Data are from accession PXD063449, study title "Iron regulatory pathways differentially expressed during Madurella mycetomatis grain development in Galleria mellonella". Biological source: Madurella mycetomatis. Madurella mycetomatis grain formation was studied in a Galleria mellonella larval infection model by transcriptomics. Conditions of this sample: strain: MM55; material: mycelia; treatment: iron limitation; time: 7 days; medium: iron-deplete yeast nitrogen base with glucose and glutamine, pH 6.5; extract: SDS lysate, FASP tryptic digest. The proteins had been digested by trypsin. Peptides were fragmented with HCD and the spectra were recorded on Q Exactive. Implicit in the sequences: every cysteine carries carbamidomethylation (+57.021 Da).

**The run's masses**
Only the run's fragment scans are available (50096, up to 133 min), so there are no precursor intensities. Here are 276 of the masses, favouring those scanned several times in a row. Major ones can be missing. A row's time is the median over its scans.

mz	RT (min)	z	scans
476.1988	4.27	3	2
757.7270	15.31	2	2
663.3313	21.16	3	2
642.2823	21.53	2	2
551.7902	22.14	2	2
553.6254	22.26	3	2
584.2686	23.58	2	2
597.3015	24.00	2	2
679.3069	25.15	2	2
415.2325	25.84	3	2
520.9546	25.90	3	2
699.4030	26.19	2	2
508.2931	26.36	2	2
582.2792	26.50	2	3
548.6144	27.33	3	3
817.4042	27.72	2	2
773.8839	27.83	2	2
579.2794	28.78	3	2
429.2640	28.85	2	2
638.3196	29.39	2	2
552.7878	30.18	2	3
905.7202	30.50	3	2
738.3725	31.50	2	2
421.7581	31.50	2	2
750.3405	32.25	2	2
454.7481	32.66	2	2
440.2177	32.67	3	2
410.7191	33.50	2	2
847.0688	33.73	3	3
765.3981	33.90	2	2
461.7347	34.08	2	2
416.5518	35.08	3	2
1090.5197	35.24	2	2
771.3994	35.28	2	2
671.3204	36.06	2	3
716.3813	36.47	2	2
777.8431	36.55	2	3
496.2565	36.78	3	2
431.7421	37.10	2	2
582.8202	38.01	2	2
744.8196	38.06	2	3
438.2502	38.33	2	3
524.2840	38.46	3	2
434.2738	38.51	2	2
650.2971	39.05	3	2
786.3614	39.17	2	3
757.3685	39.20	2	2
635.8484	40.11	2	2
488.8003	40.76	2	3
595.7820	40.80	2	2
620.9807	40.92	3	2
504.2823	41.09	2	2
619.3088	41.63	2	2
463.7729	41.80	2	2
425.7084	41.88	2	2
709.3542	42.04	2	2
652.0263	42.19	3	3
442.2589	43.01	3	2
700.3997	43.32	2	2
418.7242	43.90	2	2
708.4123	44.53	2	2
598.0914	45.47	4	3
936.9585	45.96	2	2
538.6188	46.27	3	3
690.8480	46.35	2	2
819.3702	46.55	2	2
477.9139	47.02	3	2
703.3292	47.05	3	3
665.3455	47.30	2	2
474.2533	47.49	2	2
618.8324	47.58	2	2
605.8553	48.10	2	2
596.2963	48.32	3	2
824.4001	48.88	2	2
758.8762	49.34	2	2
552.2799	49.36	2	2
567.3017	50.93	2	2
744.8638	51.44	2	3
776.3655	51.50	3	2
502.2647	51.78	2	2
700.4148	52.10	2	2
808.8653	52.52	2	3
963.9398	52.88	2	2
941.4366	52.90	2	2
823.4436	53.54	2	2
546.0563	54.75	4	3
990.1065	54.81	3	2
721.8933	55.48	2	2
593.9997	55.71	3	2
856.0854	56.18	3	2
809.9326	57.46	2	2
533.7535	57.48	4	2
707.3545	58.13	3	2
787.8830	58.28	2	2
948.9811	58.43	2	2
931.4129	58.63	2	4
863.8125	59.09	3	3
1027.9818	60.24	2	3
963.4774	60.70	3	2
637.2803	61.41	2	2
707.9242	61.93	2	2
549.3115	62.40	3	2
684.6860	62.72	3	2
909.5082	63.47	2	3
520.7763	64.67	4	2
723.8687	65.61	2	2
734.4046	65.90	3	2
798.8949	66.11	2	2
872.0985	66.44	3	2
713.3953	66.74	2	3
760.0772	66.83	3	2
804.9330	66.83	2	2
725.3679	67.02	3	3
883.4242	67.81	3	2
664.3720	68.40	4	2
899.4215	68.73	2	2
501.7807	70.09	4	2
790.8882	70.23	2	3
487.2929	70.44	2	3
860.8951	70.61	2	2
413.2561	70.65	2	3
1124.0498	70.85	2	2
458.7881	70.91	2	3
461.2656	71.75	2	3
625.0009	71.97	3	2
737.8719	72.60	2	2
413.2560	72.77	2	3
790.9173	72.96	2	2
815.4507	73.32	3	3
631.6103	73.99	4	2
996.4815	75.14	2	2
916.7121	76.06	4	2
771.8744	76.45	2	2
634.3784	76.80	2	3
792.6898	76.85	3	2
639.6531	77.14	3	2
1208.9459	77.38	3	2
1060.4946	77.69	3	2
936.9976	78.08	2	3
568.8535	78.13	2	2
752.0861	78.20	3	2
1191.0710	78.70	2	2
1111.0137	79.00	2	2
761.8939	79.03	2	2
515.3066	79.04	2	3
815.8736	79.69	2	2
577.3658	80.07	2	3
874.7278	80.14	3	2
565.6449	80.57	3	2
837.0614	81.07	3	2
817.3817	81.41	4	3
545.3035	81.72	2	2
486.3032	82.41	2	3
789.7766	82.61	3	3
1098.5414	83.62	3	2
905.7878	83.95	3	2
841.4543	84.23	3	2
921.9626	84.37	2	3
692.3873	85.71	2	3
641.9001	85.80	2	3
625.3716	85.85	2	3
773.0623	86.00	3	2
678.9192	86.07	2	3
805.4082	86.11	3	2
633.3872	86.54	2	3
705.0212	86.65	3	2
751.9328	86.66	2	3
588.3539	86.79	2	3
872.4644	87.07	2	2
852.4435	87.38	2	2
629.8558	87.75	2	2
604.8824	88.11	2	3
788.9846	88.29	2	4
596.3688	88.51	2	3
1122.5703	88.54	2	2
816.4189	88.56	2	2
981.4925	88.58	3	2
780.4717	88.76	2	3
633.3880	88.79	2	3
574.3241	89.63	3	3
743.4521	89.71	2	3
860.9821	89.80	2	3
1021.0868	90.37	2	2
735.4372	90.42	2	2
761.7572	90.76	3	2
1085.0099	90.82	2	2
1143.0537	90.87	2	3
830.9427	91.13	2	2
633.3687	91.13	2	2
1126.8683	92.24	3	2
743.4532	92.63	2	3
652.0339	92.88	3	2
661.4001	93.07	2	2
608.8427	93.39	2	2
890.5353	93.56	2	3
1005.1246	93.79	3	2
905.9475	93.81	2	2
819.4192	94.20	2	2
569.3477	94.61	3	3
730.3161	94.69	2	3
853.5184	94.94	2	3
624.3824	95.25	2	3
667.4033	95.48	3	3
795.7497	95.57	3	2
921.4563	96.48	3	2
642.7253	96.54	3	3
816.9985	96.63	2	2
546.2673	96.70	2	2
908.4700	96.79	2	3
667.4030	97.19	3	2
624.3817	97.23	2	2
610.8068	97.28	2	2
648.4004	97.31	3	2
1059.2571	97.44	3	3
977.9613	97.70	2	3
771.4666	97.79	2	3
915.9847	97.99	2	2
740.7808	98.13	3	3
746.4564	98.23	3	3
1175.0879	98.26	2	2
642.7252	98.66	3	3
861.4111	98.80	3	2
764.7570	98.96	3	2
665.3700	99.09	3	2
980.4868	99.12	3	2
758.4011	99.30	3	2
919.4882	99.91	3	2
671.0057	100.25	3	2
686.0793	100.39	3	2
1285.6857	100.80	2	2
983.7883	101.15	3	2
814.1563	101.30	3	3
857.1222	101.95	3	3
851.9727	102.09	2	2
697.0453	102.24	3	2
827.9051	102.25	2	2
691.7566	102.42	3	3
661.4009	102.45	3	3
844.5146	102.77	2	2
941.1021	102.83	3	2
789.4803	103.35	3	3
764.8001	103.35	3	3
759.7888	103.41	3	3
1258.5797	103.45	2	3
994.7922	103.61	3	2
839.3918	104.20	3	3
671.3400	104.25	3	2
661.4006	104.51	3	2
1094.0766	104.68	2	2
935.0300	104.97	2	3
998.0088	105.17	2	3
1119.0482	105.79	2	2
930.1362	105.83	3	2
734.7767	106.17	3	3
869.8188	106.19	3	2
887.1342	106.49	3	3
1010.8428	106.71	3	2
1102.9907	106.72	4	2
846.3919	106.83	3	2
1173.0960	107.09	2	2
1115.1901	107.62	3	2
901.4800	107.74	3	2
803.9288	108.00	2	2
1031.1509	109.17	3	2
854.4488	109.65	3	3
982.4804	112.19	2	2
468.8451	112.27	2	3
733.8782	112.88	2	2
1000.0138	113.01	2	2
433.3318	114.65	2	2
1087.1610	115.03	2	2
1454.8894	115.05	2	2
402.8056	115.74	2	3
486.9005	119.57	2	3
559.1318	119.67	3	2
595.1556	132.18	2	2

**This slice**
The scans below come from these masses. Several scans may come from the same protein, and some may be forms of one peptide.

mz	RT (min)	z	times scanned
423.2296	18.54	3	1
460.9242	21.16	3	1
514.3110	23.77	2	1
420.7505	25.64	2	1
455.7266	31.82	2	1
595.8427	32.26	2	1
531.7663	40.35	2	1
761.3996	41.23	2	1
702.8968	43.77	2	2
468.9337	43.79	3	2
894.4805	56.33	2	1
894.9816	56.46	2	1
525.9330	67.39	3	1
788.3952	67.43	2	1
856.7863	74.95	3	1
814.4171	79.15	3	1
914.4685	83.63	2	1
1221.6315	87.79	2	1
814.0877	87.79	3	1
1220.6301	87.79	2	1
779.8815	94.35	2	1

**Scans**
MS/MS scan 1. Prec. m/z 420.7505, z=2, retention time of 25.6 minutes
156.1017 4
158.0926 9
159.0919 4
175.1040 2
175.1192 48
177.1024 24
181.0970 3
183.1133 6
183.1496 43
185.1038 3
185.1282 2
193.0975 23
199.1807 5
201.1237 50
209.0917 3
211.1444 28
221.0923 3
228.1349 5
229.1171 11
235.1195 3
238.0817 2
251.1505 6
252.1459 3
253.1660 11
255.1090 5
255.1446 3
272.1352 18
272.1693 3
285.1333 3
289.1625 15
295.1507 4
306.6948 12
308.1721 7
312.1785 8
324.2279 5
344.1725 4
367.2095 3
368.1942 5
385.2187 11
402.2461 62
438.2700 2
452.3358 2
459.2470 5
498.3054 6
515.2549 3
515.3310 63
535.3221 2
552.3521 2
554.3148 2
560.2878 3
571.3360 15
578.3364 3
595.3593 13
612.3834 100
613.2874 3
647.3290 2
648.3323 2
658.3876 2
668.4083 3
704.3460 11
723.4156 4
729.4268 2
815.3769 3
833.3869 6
Possible identities:
- VEPLLNR [firm]
Labelled peaks: y1 175.1192, y2 289.1625, y3 402.2461, y4 515.3310, y5 612.3834, y5^2 306.6948, b2 229.1171, y1-NH3 158.0926, y2-NH3 272.1352, y3-NH3 385.2187, y4-NH3 498.3054, y5-NH3 595.3593, y6-H2O 723.4156, a2 201.1237, internal PL-CO 183.1496, internal PL 211.1444, internal LN 228.1349, internal PLL 324.2279, internal PLLN 438.2700

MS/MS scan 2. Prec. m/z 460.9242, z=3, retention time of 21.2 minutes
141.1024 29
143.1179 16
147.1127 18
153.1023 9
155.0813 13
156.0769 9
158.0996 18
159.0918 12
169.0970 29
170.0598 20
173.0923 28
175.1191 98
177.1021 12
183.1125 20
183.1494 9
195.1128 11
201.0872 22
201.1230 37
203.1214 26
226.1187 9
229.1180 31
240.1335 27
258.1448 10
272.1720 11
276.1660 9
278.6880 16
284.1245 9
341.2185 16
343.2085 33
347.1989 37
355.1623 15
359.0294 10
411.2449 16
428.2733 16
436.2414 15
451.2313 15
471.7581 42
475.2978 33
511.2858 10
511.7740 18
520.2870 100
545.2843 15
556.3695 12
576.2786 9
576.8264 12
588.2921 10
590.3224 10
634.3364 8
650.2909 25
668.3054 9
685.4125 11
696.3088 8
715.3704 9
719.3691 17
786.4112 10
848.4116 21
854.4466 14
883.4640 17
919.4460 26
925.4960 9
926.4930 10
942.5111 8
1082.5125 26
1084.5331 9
Possible identities:
- LDLPAADEKPRR [firm]
Labelled peaks: y1 175.1191, y3 428.2733, y4 556.3695, y4^2 278.6880, y5 685.4125, y5^2 343.2085, y7^2 436.2414, y8 942.5111, y8^2 471.7581, y9^2 520.2870, y10^2 576.8264, y11^2 634.3364, b2 229.1180, y3-NH3 411.2449, y7-NH3 854.4466, y8-NH3 925.4960, y9-H2O^2 511.2858, y9-NH3^2 511.7740, a2 201.1230, internal PA-CO 141.1024, internal PA 169.0970, internal PAA 240.1335, internal EK 258.1448, internal PAAD 355.1623, y8-NH3 iso1 926.4930
Probably mixed in: MVAEAEKYAEEDKATR [z=4] - y2 276.1660, y4 475.2978, y5 590.3224, y6 719.3691, y7 848.4116, y8 919.4460, y9 1082.5125

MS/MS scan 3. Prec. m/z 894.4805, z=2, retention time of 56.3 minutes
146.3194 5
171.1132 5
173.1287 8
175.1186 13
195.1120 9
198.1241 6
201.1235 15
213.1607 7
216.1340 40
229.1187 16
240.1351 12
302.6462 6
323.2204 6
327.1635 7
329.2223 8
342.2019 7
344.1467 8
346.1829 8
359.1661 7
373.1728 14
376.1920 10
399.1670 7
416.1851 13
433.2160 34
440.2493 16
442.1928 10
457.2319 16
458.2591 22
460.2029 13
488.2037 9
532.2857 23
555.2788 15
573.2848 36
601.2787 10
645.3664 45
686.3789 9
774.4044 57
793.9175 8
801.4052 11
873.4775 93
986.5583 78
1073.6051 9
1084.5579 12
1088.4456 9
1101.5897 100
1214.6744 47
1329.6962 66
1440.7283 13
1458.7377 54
Possible identities:
- LSKEDIDIVEIVGGGSR with an M+1 precursor [firm]
Labelled peaks: y1 175.1186, y4 376.1920, y5 433.2160, y6 532.2857, y7 645.3664, y8 774.4044, y9 873.4775, y10 986.5583, y11 1101.5897, y12 1214.6744, y13 1329.6962, y14 1458.7377, y15^2 793.9175, b2 201.1235, b3 329.2223, b4 458.2591, b5 573.2848, b6 686.3789, b7 801.4052, y4-NH3 359.1661, y5-NH3 416.1851, y11-NH3 1084.5579, y14-H2O 1440.7283, b4-H2O 440.2493, b5-H2O 555.2788, a2 173.1287, internal SK-H2O 198.1241, internal IV 213.1607, internal SK 216.1340, internal DI 229.1187, internal IDI 342.2019, internal DID 344.1467, internal KED 373.1728, internal DIDI 457.2319, internal SKED 460.2029

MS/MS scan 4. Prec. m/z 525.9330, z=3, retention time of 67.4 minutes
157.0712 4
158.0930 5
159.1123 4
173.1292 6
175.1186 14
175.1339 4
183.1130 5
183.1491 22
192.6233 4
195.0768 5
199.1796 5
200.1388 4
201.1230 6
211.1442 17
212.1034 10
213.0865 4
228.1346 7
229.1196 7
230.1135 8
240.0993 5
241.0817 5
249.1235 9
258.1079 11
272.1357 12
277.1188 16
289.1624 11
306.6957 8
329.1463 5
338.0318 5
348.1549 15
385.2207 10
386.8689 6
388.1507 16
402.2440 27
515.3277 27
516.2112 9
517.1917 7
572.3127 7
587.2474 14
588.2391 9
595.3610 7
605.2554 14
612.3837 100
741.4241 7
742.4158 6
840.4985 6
Against scan 1, this peptide measures about 735.29 Da heavier. The peaks in common include scan 1's y1, y2, y3, y4, y5 and y5^2.
Possible identities:
- QEFEAMVEPLLNR [firm]
Labelled peaks: y1 175.1186, y2 289.1624, y3 402.2440, y4 515.3277, y5 612.3837, y5^2 306.6957, y6 741.4241, y7 840.4985, b2 258.1079, b5 605.2554, y1-NH3 158.0930, y2-NH3 272.1357, y3-NH3 385.2207, y5-NH3 595.3610, b2-H2O 240.0993, b2-NH3 241.0817, b3-NH3 388.1507, b4-H2O 516.2112, b4-NH3 517.1917, b5-H2O 587.2474, b5-NH3 588.2391, a2 230.1135, internal PL-CO 183.1491, internal LN-CO 200.1388, internal VE-CO 201.1230, internal PL 211.1442, internal LN 228.1346, internal VE 229.1196, internal EF-CO 249.1235, internal EF 277.1188, internal FEA 348.1549

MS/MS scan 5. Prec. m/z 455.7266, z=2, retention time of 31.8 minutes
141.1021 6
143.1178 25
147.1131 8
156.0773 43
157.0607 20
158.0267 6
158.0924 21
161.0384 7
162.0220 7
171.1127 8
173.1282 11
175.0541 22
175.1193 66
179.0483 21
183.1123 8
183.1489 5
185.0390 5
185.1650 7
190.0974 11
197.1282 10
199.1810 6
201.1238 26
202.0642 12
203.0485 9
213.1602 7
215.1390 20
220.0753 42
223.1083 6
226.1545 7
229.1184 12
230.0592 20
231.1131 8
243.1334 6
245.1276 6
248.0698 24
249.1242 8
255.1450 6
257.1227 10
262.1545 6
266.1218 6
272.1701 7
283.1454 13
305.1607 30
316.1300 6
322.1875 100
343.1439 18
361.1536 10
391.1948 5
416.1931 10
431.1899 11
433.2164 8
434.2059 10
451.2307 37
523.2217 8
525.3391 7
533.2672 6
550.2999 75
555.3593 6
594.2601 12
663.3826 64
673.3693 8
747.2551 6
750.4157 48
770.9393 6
Possible identities:
- CSIVEFR [firm]
Labelled peaks: y1 175.1193, y2 322.1875, y3 451.2307, y4 550.2999, y5 663.3826, y6 750.4157, b2 248.0698, b3 361.1536, y1-NH3 158.0924, y2-NH3 305.1607, y3-H2O 433.2164, y3-NH3 434.2059, y4-NH3 533.2672, b2-H2O 230.0592, b3-H2O 343.1439, a2 220.0753, internal SI-CO 173.1282, internal SI-H2O 183.1123, internal IV-CO 185.1650, internal SI 201.1238, internal IV 213.1602, internal VE 229.1184

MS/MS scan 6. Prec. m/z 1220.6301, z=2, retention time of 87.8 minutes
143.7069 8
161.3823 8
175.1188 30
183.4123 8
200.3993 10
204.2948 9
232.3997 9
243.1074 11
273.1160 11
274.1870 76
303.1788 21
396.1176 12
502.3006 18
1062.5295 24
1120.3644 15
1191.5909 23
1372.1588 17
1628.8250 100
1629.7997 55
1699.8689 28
Possible identities:
- VLSANQQAPLNIESLMNDIDVR [good]
Labelled peaks: y1 175.1188, y2 274.1870, y4 502.3006, y9 1062.5295, y10 1191.5909, y14 1628.8250, y15 1699.8689, internal NQ 243.1074

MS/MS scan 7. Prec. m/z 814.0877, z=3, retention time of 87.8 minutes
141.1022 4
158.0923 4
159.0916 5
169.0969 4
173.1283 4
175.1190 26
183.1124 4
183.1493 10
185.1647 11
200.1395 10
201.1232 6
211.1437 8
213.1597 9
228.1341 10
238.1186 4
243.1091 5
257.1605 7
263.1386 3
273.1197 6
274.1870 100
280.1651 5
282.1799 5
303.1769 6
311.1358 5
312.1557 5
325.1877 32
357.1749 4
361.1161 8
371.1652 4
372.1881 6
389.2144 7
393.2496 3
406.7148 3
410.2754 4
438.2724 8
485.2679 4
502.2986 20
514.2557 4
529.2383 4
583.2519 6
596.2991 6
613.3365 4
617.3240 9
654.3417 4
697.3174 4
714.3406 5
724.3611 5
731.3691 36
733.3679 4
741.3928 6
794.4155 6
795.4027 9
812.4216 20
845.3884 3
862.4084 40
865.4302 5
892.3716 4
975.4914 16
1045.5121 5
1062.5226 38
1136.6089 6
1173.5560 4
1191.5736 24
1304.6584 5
The same neutral mass as scan 6, in a different charge state and at about the same time. Shared peaks include that scan's y1, y2, y4, y9 and y10.
Possible identities:
- VLSANQQAPLNIESLMNDIDVR [firm]
Labelled peaks: y1 175.1190, y2 274.1870, y3 389.2144, y4 502.2986, y5 617.3240, y6 731.3691, y7 862.4084, y8 975.4914, y9 1062.5226, y10 1191.5736, y11 1304.6584, b2 213.1597, b5 485.2679, b6 613.3365, b7 741.3928, b8 812.4216, b11 1136.6089, y1-NH3 158.0923, y2-NH3 257.1605, y3-NH3 372.1881, y6-NH3 714.3406, y7-NH3 845.3884, y9-NH3 1045.5121, y10-H2O 1173.5560, b3-H2O 282.1799, b7-NH3 724.3611, b8-H2O 794.4155, b8-NH3 795.4027, a2 185.1647, internal AP-CO 141.1022, internal AP 169.0969, internal LS-CO 173.1283, internal LS-H2O 183.1124, internal PL-CO 183.1493, internal LN-CO 200.1395, internal LS 201.1232, internal PL 211.1437, internal LN 228.1341, internal NQ 243.1091, internal SAN 273.1197, internal PLN 325.1877, internal NIE 357.1749, internal MND 361.1161, internal NQQ 371.1652, internal PLNI 438.2724, internal PLNIES 654.3417

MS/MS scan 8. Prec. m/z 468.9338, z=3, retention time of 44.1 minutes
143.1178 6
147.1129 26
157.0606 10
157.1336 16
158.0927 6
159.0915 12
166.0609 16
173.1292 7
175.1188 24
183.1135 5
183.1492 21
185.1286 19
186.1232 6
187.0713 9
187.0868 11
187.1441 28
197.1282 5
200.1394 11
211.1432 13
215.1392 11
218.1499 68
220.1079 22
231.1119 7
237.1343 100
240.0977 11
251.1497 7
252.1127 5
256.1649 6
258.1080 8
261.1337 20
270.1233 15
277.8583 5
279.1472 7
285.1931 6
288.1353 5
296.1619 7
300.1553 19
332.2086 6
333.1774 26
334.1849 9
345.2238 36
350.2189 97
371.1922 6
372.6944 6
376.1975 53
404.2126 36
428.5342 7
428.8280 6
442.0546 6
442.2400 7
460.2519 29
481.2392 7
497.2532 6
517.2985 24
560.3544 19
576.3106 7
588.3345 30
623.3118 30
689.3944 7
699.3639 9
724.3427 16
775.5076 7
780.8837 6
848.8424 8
Possible identities:
- VHIPLEQALADAK [firm]
Labelled peaks: y1 147.1129, y2 218.1499, y3 333.1774, y4 404.2126, y5 517.2985, y6 588.3345, b2 237.1343, b3 350.2189, b5 560.3544, b6 689.3944, y2-H2O 200.1394, y7-NH3 699.3639, b3-H2O 332.2086, internal AL-CO 157.1336, internal IP-CO 183.1492, internal AL 185.1286, internal AD 187.0713, internal IP 211.1432, internal EQ-H2O 240.0977, internal HI 251.1497, internal ALA 256.1649, internal EQ 258.1080, internal LAD 300.1553, internal LEQ 371.1922

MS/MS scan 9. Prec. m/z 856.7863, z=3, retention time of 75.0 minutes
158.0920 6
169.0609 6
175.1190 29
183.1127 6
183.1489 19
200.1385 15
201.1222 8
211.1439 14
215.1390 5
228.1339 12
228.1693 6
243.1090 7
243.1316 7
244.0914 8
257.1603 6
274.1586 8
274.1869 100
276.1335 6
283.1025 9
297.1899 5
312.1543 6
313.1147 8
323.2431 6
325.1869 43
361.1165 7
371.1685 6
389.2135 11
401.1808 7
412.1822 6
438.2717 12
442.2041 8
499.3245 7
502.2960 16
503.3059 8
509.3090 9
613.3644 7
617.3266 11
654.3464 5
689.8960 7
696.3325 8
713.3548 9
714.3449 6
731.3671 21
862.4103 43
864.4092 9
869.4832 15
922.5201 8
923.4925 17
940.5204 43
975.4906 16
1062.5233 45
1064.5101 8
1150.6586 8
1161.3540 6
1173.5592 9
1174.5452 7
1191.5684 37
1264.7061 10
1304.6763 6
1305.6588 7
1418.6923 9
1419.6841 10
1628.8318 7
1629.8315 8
Against scan 6, the neutral mass is about 128.09 Da heavier. The peaks in common include that scan's y1, y2, y4, y9, y10 and y14.
Possible identities:
- KVLSANQQAPLNIESLMNDIDVR [firm]
Labelled peaks: y1 175.1190, y2 274.1869, y3 389.2135, y4 502.2960, y5 617.3266, y6 731.3671, y7 862.4103, y8 975.4906, y9 1062.5233, y10 1191.5684, y12 1418.6923, y14 1628.8318, b2 228.1693, b5 499.3245, b6 613.3644, b8 869.4832, b9 940.5204, b11 1150.6586, b12 1264.7061, y1-NH3 158.0920, y2-NH3 257.1603, y6-H2O 713.3548, y6-NH3 714.3449, y10-H2O 1173.5592, y10-NH3 1174.5452, b2-NH3 211.1439, b3-H2O 323.2431, b9-NH3 923.4925, internal LS-H2O 183.1127, internal LN-CO 200.1385, internal LS 201.1222, internal IE-CO 215.1390, internal LN 228.1339, internal NQ 243.1090, internal IE 243.1316, internal PLN 325.1869, internal MND 361.1165, internal NQQ 371.1685, internal SANQ 401.1808, internal PLNI 438.2717, internal ANQQ 442.2041, internal PLNIES 654.3464, y12 iso1 1419.6841, y14 iso1 1629.8315

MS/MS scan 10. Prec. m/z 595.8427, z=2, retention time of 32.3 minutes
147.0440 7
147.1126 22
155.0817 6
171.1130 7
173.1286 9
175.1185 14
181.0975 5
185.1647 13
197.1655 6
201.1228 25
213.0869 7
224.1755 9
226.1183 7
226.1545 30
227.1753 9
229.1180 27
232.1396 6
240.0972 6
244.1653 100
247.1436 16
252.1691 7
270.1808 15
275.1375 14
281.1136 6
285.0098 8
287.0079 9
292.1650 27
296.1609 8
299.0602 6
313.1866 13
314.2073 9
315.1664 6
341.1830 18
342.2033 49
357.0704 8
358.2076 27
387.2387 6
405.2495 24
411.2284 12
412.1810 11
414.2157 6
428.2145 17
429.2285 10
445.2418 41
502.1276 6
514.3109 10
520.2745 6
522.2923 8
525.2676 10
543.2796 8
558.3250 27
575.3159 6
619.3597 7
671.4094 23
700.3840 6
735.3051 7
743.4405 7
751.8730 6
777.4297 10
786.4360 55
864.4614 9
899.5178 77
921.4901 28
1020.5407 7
Possible identities:
- YKIDILSNPK [firm]
Labelled peaks: y1 147.1126, y2 244.1653, y3 358.2076, y4 445.2418, y5 558.3250, y6 671.4094, y7 786.4360, y8 899.5178, y9^2 514.3109, b2 292.1650, b3 405.2495, b4 520.2745, y2-H2O 226.1545, y3-NH3 341.1830, y4-NH3 428.2145, b2-NH3 275.1375, b3-H2O 387.2387, internal LS-CO 173.1286, internal LS 201.1228, internal IL 227.1753, internal ID 229.1180, internal ILS 314.2073, internal LSN 315.1664, internal IDI 342.2033

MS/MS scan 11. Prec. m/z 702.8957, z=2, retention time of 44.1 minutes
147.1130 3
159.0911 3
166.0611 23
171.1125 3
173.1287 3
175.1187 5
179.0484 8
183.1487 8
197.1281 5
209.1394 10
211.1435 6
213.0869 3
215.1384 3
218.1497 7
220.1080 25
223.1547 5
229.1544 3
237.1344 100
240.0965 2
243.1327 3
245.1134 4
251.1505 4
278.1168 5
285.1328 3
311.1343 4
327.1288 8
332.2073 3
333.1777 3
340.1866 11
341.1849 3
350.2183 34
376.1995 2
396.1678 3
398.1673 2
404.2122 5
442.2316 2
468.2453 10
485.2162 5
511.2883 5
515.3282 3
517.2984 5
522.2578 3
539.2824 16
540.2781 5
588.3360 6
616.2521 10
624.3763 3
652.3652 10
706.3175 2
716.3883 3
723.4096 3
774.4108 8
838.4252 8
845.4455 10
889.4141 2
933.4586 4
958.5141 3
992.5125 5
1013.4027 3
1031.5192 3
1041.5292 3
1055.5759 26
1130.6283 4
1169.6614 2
Same neutral mass as scan 8, at another charge and at about the same time. Shared peaks include scan 8's b2, b3, y1, y2, y3, y4, y5 and y6.
Possible identities:
- VHIPLEQALADAK [firm]
Labelled peaks: y1 147.1130, y2 218.1497, y3 333.1777, y4 404.2122, y5 517.2984, y6 588.3360, y7 716.3883, y8 845.4455, y9 958.5141, y10 1055.5759, b2 237.1344, b3 350.2183, b3-H2O 332.2073, a2 209.1394, internal IP-CO 183.1487, internal IP 211.1435, internal LE-CO 215.1384, internal HI-CO 223.1547, internal LE 243.1327, internal HI 251.1505, internal PLE 340.1866, internal LEQA 442.2316, internal PLEQ 468.2453, internal PLEQA 539.2824, internal PLEQAL 652.3652

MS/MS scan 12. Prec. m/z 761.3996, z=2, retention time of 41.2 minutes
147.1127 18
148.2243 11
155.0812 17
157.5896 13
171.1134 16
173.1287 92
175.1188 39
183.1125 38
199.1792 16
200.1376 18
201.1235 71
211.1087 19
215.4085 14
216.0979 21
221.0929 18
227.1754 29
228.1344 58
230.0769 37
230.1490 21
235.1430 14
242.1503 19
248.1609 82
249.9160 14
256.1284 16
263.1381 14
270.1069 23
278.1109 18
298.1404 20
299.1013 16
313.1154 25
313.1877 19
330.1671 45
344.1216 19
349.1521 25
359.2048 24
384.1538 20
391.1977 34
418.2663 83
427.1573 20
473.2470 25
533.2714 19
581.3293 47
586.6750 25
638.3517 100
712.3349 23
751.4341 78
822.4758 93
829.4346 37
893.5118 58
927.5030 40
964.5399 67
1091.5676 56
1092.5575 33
Possible identities:
- INDNTAAALGYGITK [firm]
Labelled peaks: y1 147.1127, y2 248.1609, y4 418.2663, y5 581.3293, y6 638.3517, y7 751.4341, y8 822.4758, y9 893.5118, y10 964.5399, b2 228.1344, y2-H2O 230.1490, b2-NH3 211.1087, a2 200.1376, internal LG 171.1134, internal NT 216.0979, internal GY 221.0929, internal ND 230.0769, internal ALG 242.1503, internal AALG 313.1877, internal NDN 344.1216, internal LGYG 391.1977

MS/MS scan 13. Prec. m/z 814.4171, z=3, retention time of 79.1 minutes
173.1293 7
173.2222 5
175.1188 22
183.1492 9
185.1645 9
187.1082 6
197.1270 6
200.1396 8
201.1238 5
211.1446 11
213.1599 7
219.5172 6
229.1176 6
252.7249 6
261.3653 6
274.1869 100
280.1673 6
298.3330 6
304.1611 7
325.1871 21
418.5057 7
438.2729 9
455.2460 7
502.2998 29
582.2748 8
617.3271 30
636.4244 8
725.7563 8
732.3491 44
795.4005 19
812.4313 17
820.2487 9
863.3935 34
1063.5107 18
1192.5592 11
Against scan 6, this peptide measures about 0.98 Da heavier. Recurring here: scan 6's y1, y2 and y4. Moved by the same mass: that scan's y9 to 1063.5107, y10 to 1192.5592.
Possible identities:
- VLSANQQAPLNIESLMN(deam)DIDVR [good]
Labelled peaks: y1 175.1188, y2 274.1869, y4 502.2998, y5 617.3271, y6 732.3491, y7 863.3935, y9 1063.5107, y10 1192.5592, b2 213.1599, b8 812.4313, b8-NH3 795.4005, a2 185.1645, internal LS-CO 173.1293, internal PL-CO 183.1492, internal LS 201.1238, internal PL 211.1446, internal DI 229.1176, internal PLN 325.1871, internal PLNI 438.2729

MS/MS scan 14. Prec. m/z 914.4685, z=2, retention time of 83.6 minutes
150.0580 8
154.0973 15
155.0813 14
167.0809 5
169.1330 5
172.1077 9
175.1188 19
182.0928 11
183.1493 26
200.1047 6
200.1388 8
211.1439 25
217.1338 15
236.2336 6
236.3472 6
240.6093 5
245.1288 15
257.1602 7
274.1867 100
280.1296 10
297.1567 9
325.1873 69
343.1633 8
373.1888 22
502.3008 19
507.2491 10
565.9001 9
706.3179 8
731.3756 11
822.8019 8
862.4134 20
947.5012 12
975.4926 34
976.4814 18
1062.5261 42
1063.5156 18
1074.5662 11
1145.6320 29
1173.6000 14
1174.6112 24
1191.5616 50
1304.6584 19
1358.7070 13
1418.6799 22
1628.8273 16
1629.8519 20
Compared with scan 7, the neutral mass is about 612.32 Da lighter. The peaks in common include scan 7's y2, y4, y6, y7, y8, y9, y10 and y11. Moved by the same mass: that scan's b8 to 200.1047 (b2 here).
Possible identities:
- QAPLNIESLMNDIDVR [firm]
Labelled peaks: y1 175.1188, y2 274.1867, y4 502.3008, y6 731.3756, y7 862.4134, y8 975.4926, y9 1062.5261, y10 1191.5616, y11 1304.6584, y12 1418.6799, y14 1628.8273, b2 200.1047, b3 297.1567, y2-NH3 257.1602, b2-H2O 182.0928, b3-NH3 280.1296, b5-NH3 507.2491, a2 172.1077, internal PL-CO 183.1493, internal PL 211.1439, internal PLN 325.1873, internal NDI 343.1633

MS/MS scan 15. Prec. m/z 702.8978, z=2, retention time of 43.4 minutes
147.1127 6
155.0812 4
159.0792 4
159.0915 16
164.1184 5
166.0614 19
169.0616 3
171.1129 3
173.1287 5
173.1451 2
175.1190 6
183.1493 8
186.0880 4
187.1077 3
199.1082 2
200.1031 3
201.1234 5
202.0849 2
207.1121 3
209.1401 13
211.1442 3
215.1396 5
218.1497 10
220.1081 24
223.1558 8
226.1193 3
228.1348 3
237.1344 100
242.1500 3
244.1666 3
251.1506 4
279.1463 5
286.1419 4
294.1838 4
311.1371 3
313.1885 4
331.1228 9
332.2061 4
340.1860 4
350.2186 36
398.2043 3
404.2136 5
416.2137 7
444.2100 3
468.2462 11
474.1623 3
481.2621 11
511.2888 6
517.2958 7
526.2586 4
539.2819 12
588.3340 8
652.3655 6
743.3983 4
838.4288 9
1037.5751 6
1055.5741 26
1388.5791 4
The same neutral mass as scan 8, in a different charge state. The peaks in common include scan 8's b2, b3, y1, y2, y4, y5 and y6.
Possible identities:
- VHIPLEQALADAK [firm]
Labelled peaks: y1 147.1127, y2 218.1497, y4 404.2136, y5 517.2958, y6 588.3340, y10 1055.5741, b2 237.1344, b3 350.2186, y2-NH3 201.1234, b3-H2O 332.2061, a2 209.1401, internal IP-CO 183.1493, internal QA 200.1031, internal IP 211.1442, internal HI-CO 223.1558, internal HI 251.1506, internal QAL 313.1885, internal PLE 340.1860, internal PLEQ 468.2462, internal PLEQA 539.2819, internal PLEQAL 652.3655

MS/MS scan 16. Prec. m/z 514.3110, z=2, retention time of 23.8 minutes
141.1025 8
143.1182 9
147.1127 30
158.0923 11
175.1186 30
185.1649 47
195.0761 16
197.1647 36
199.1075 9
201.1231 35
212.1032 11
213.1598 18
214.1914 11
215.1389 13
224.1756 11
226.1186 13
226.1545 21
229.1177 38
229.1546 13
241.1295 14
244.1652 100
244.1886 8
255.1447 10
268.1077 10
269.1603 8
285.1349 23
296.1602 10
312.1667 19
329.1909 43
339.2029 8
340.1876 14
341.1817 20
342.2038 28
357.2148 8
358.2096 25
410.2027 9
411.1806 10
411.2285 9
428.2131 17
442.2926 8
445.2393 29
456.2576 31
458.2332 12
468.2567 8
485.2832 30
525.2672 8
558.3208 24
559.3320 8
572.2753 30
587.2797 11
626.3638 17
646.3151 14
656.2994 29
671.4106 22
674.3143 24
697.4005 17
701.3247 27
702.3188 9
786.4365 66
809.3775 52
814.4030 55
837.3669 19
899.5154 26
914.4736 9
Compared with scan 10, this peptide measures about 163.06 Da lighter. Shared peaks include that scan's y1, y2, y3, y4, y5, y6, y7 and y8. Moved by the same mass: that scan's b4 to 357.2148 (b3 here).
Possible identities:
- KIDILSNPK [firm]
Labelled peaks: y1 147.1127, y2 244.1652, y3 358.2096, y4 445.2393, y5 558.3208, y6 671.4106, y7 786.4365, y8 899.5154, b3 357.2148, y2-H2O 226.1545, y3-NH3 341.1817, y4-NH3 428.2131, b2-H2O 224.1756, b3-H2O 339.2029, b3-NH3 340.1876, a2 214.1914, internal IDI 342.2038

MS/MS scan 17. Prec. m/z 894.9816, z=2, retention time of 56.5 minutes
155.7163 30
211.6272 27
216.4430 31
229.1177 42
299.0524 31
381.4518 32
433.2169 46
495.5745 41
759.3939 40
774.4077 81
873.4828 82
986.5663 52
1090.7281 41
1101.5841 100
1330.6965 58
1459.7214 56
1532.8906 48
Possible identities:
- LSKEDIDIVEIVGGGSR with an M+2 precursor [good]
Labelled peaks: y5 433.2169, y8 774.4077, y9 873.4828, y10 986.5663, y11 1101.5841, internal DI 229.1177

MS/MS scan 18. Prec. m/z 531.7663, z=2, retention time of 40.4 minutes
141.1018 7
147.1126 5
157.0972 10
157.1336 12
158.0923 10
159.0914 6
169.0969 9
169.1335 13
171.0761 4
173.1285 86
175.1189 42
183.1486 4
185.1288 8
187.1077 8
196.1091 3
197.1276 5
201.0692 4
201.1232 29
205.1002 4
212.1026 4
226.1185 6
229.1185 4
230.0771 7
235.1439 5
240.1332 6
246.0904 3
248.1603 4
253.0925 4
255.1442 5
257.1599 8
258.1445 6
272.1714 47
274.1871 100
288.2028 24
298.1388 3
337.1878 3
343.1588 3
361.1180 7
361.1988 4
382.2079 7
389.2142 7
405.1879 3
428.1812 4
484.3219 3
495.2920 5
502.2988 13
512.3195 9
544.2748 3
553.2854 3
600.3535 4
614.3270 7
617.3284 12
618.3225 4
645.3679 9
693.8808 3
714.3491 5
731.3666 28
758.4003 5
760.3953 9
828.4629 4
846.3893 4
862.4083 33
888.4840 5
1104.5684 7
Relative to scan 14, this peptide measures about 765.40 Da lighter. The peaks in common include that scan's y1, y2, y4, y6 and y7.
Possible identities:
- SLMNDIDVR [firm]
Labelled peaks: y1 175.1189, y2 274.1871, y3 389.2142, y4 502.2988, y5 617.3284, y6 731.3666, y7 862.4083, b2 201.1232, y1-NH3 158.0923, y2-NH3 257.1599, a2 173.1285, internal DI 229.1185, internal ND 230.0771, internal MN 246.0904, internal NDI 343.1588, internal MND 361.1180

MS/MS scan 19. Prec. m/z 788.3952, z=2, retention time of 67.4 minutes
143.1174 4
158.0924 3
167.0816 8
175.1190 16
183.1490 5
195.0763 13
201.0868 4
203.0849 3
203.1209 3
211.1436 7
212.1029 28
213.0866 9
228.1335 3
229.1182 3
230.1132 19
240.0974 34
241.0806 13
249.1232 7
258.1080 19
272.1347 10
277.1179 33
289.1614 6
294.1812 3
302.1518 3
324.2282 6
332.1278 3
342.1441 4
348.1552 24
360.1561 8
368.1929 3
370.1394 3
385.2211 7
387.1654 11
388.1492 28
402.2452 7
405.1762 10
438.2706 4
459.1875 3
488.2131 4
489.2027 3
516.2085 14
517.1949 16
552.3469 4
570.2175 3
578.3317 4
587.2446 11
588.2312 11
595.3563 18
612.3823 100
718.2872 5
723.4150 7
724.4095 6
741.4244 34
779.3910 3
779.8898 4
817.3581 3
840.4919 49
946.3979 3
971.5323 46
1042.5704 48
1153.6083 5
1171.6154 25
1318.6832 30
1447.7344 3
The same neutral mass as scan 4, in a different charge state and at about the same time. Recurring here: that scan's b2, y1, y2, y3, y5, y6 and y7.
Possible identities:
- QEFEAMVEPLLNR [firm]
Labelled peaks: y1 175.1190, y2 289.1614, y3 402.2452, y5 612.3823, y6 741.4244, y7 840.4919, y8 971.5323, y9 1042.5704, y10 1171.6154, y11 1318.6832, y12 1447.7344, b2 258.1080, b3 405.1762, y1-NH3 158.0924, y2-NH3 272.1347, y3-NH3 385.2211, y5-NH3 595.3563, y6-H2O 723.4150, y10-H2O 1153.6083, b2-H2O 240.0974, b2-NH3 241.0806, b3-H2O 387.1654, b3-NH3 388.1492, b4-H2O 516.2085, b4-NH3 517.1949, b5-H2O 587.2446, b5-NH3 588.2312, b6-H2O 718.2872, b7-H2O 817.3581, b8-H2O 946.3979, a2 230.1132, precursor-H2O^2 779.3910, internal PL-CO 183.1490, internal EA 201.0868, internal AM 203.0849, internal PL 211.1436, internal LN 228.1335, internal VE 229.1182, internal EF-CO 249.1232, internal EF 277.1179, internal AMV 302.1518, internal PLL 324.2282, internal EAM 332.1278, internal FEA 348.1552, internal MVE 360.1561, internal PLLN 438.2706, precursor-H2O^2 iso1 779.8898

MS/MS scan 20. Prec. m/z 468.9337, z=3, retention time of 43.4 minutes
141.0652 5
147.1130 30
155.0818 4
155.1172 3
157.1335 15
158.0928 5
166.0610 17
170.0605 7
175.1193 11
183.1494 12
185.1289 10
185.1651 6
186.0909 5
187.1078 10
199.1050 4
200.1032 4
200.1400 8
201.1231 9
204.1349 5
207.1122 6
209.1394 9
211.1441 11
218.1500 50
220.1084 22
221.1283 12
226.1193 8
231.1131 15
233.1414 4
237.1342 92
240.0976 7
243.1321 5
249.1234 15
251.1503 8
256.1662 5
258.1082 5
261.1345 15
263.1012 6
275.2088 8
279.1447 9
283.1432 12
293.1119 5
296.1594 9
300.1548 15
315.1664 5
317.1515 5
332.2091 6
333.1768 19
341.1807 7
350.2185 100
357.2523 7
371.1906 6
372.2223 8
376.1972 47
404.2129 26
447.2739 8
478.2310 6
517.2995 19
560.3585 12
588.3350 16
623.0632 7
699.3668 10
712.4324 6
Same precursor as scan 8. The peaks in common include that scan's b3, b5, y1, y2, y3, y4, y5 and y6.
Possible identities:
- VHIPLEQALADAK [firm]
Labelled peaks: y1 147.1130, y2 218.1500, y3 333.1768, y4 404.2129, y5 517.2995, y6 588.3350, b2 237.1342, b3 350.2185, b4 447.2739, b5 560.3585, y2-H2O 200.1400, y2-NH3 201.1231, y3-H2O 315.1664, y7-NH3 699.3668, b3-H2O 332.2091, a2 209.1394, internal AL-CO 157.1335, internal IP-CO 183.1494, internal AL 185.1289, internal QA 200.1032, internal IP 211.1441, internal EQ-H2O 240.0976, internal LE 243.1321, internal HI 251.1503, internal ALA 256.1662, internal EQ 258.1082, internal LAD 300.1548, internal LEQ 371.1906

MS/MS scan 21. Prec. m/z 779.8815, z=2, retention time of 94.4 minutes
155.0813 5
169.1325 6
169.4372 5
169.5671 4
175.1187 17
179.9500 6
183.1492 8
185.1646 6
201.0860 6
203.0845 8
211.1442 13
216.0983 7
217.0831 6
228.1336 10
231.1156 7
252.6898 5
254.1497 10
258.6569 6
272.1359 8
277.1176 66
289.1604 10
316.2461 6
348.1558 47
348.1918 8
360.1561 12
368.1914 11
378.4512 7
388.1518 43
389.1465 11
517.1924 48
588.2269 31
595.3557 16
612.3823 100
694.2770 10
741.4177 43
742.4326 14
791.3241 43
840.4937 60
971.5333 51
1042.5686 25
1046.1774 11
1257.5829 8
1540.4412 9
Relative to scan 19, this peptide measures about 17.03 Da lighter. Shared peaks include that scan's y1, y2, y5, y6, y7, y8 and y9. Shifted by that mass: that scan's b3 to 388.1518.
Possible identities:
- (pyro)-QEFEAMVEPLLNR [firm]
Labelled peaks: y1 175.1187, y2 289.1604, y5 612.3823, y6 741.4177, y7 840.4937, y8 971.5333, y9 1042.5686, b3 388.1518, b4 517.1924, b5 588.2269, y2-NH3 272.1359, y5-NH3 595.3557, a3 360.1561, internal PL-CO 183.1492, internal EA 201.0860, internal AM 203.0845, internal PL 211.1442, internal LN 228.1336, internal MV 231.1156, internal EF 277.1176, internal FEA 348.1558

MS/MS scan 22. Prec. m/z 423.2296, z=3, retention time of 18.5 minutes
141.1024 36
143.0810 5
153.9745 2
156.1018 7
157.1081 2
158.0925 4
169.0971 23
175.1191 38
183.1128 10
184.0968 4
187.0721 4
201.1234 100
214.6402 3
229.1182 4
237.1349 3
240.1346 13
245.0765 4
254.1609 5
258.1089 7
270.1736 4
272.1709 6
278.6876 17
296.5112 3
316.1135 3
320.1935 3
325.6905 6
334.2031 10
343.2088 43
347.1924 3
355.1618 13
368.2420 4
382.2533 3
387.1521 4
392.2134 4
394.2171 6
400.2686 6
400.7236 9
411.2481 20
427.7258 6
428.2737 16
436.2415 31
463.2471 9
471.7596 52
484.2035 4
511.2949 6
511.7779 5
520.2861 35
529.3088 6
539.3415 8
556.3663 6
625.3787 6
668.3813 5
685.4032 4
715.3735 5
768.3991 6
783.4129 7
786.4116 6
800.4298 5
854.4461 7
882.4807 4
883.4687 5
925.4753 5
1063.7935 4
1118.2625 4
Relative to scan 2, this peptide measures about 113.08 Da lighter. Recurring here: scan 2's y1, y3, y4, y4^2, y5^2, y7^2, y8^2 and y9^2.
Possible identities:
- DLPAADEKPRR [firm]
Labelled peaks: y1 175.1191, y3 428.2737, y3^2 214.6402, y4 556.3663, y4^2 278.6876, y5^2 343.2088, y6 800.4298, y6^2 400.7236, y7^2 436.2415, y8^2 471.7596, y9^2 520.2861, y9^3 347.1924, b2 229.1182, y1-H2O 157.1081, y1-NH3 158.0925, y3-NH3 411.2481, y4-NH3 539.3415, y4-NH3^2 270.1736, y5-NH3 668.3813, y5-H2O^2 334.2031, y6-NH3 783.4129, y6-NH3^2 392.2134, y7-NH3 854.4461, y7-NH3^2 427.7258, y8-NH3^2 463.2471, y9-NH3^2 511.7779, a2 201.1234, internal PA-CO 141.1024, internal AA 143.0810, internal PA 169.0971, internal AD 187.0721, internal PAA 240.1346, internal DE 245.0765, internal PR 254.1609, internal AAD 258.1089, internal ADE 316.1135, internal PAAD 355.1618, internal KPR 382.2533, internal AADE 387.1521, internal PAADE 484.2035, internal EKPR 511.2949

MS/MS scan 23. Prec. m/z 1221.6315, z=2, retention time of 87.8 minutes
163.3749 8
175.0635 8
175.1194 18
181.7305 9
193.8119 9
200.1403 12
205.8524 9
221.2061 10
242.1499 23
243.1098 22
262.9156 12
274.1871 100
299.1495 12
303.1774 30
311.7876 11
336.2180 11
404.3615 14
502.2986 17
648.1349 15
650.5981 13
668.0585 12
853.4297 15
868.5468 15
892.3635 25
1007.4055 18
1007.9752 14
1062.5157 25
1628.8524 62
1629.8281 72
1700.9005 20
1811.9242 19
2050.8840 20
Possible identities:
- VLSANQQAPLNIESLMNDIDVR with an M+2 precursor [tentative]
Labelled peaks: y1 175.1194, y2 274.1871, y4 502.2986, y9 1062.5157, y14 1628.8524

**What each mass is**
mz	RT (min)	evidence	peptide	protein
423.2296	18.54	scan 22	DLPAADEKPRR	Heat shock protein hsp88 (A0A175WGF5)
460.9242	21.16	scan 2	LDLPAADEKPRR	Heat shock protein hsp88 (A0A175WGF5)
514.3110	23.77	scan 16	KIDILSNPK	Heat shock protein hsp88 (A0A175WGF5)
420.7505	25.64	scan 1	VEPLLNR	Heat shock protein hsp88 (A0A175WGF5)
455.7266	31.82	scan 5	CSIVEFR	Heat shock protein hsp88 (A0A175WGF5)
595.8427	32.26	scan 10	YKIDILSNPK	Heat shock protein hsp88 (A0A175WGF5)
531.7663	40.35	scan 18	SLMNDIDVR	Heat shock protein hsp88 (A0A175WGF5)
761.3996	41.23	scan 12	INDNTAAALGYGITK	Heat shock protein hsp88 (A0A175WGF5)
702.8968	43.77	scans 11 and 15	VHIPLEQALADAK	Heat shock protein hsp88 (A0A175WGF5)
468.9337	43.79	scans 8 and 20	VHIPLEQALADAK	Heat shock protein hsp88 (A0A175WGF5)
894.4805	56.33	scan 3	LSKEDIDIVEIVGGGSR with an M+1 precursor	Heat shock protein hsp88 (A0A175WGF5)
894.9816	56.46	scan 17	LSKEDIDIVEIVGGGSR with an M+2 precursor	Heat shock protein hsp88 (A0A175WGF5)
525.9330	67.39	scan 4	QEFEAMVEPLLNR	Heat shock protein hsp88 (A0A175WGF5)
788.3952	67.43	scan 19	QEFEAMVEPLLNR	Heat shock protein hsp88 (A0A175WGF5)
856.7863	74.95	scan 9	KVLSANQQAPLNIESLMNDIDVR	Heat shock protein hsp88 (A0A175WGF5)
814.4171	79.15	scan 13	VLSANQQAPLNIESLMN(deam)DIDVR	Heat shock protein hsp88 (A0A175WGF5)
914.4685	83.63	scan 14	QAPLNIESLMNDIDVR	Heat shock protein hsp88 (A0A175WGF5)
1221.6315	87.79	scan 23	VLSANQQAPLNIESLMNDIDVR with an M+2 precursor (uncertain)	Heat shock protein hsp88 (A0A175WGF5), if the peptide is right
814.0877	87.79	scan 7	VLSANQQAPLNIESLMNDIDVR	Heat shock protein hsp88 (A0A175WGF5)
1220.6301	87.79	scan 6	VLSANQQAPLNIESLMNDIDVR	Heat shock protein hsp88 (A0A175WGF5)
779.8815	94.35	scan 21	(pyro)-QEFEAMVEPLLNR	Heat shock protein hsp88 (A0A175WGF5)

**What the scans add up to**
- Scans 1, 2, 3, 4, 5, 6, 7, 8, 9, 10, 11, 12, 13, 14, 15, 16, 17, 18, 19, 20, 21 and 22: 14 peptides of Heat shock protein hsp88 (MMYC01_200975, A0A175WGF5). These scans cover residues 170-196, 209-215, 251-260, 274-296 and 302-344 of its 785 residues. Scan 23 may belong here too.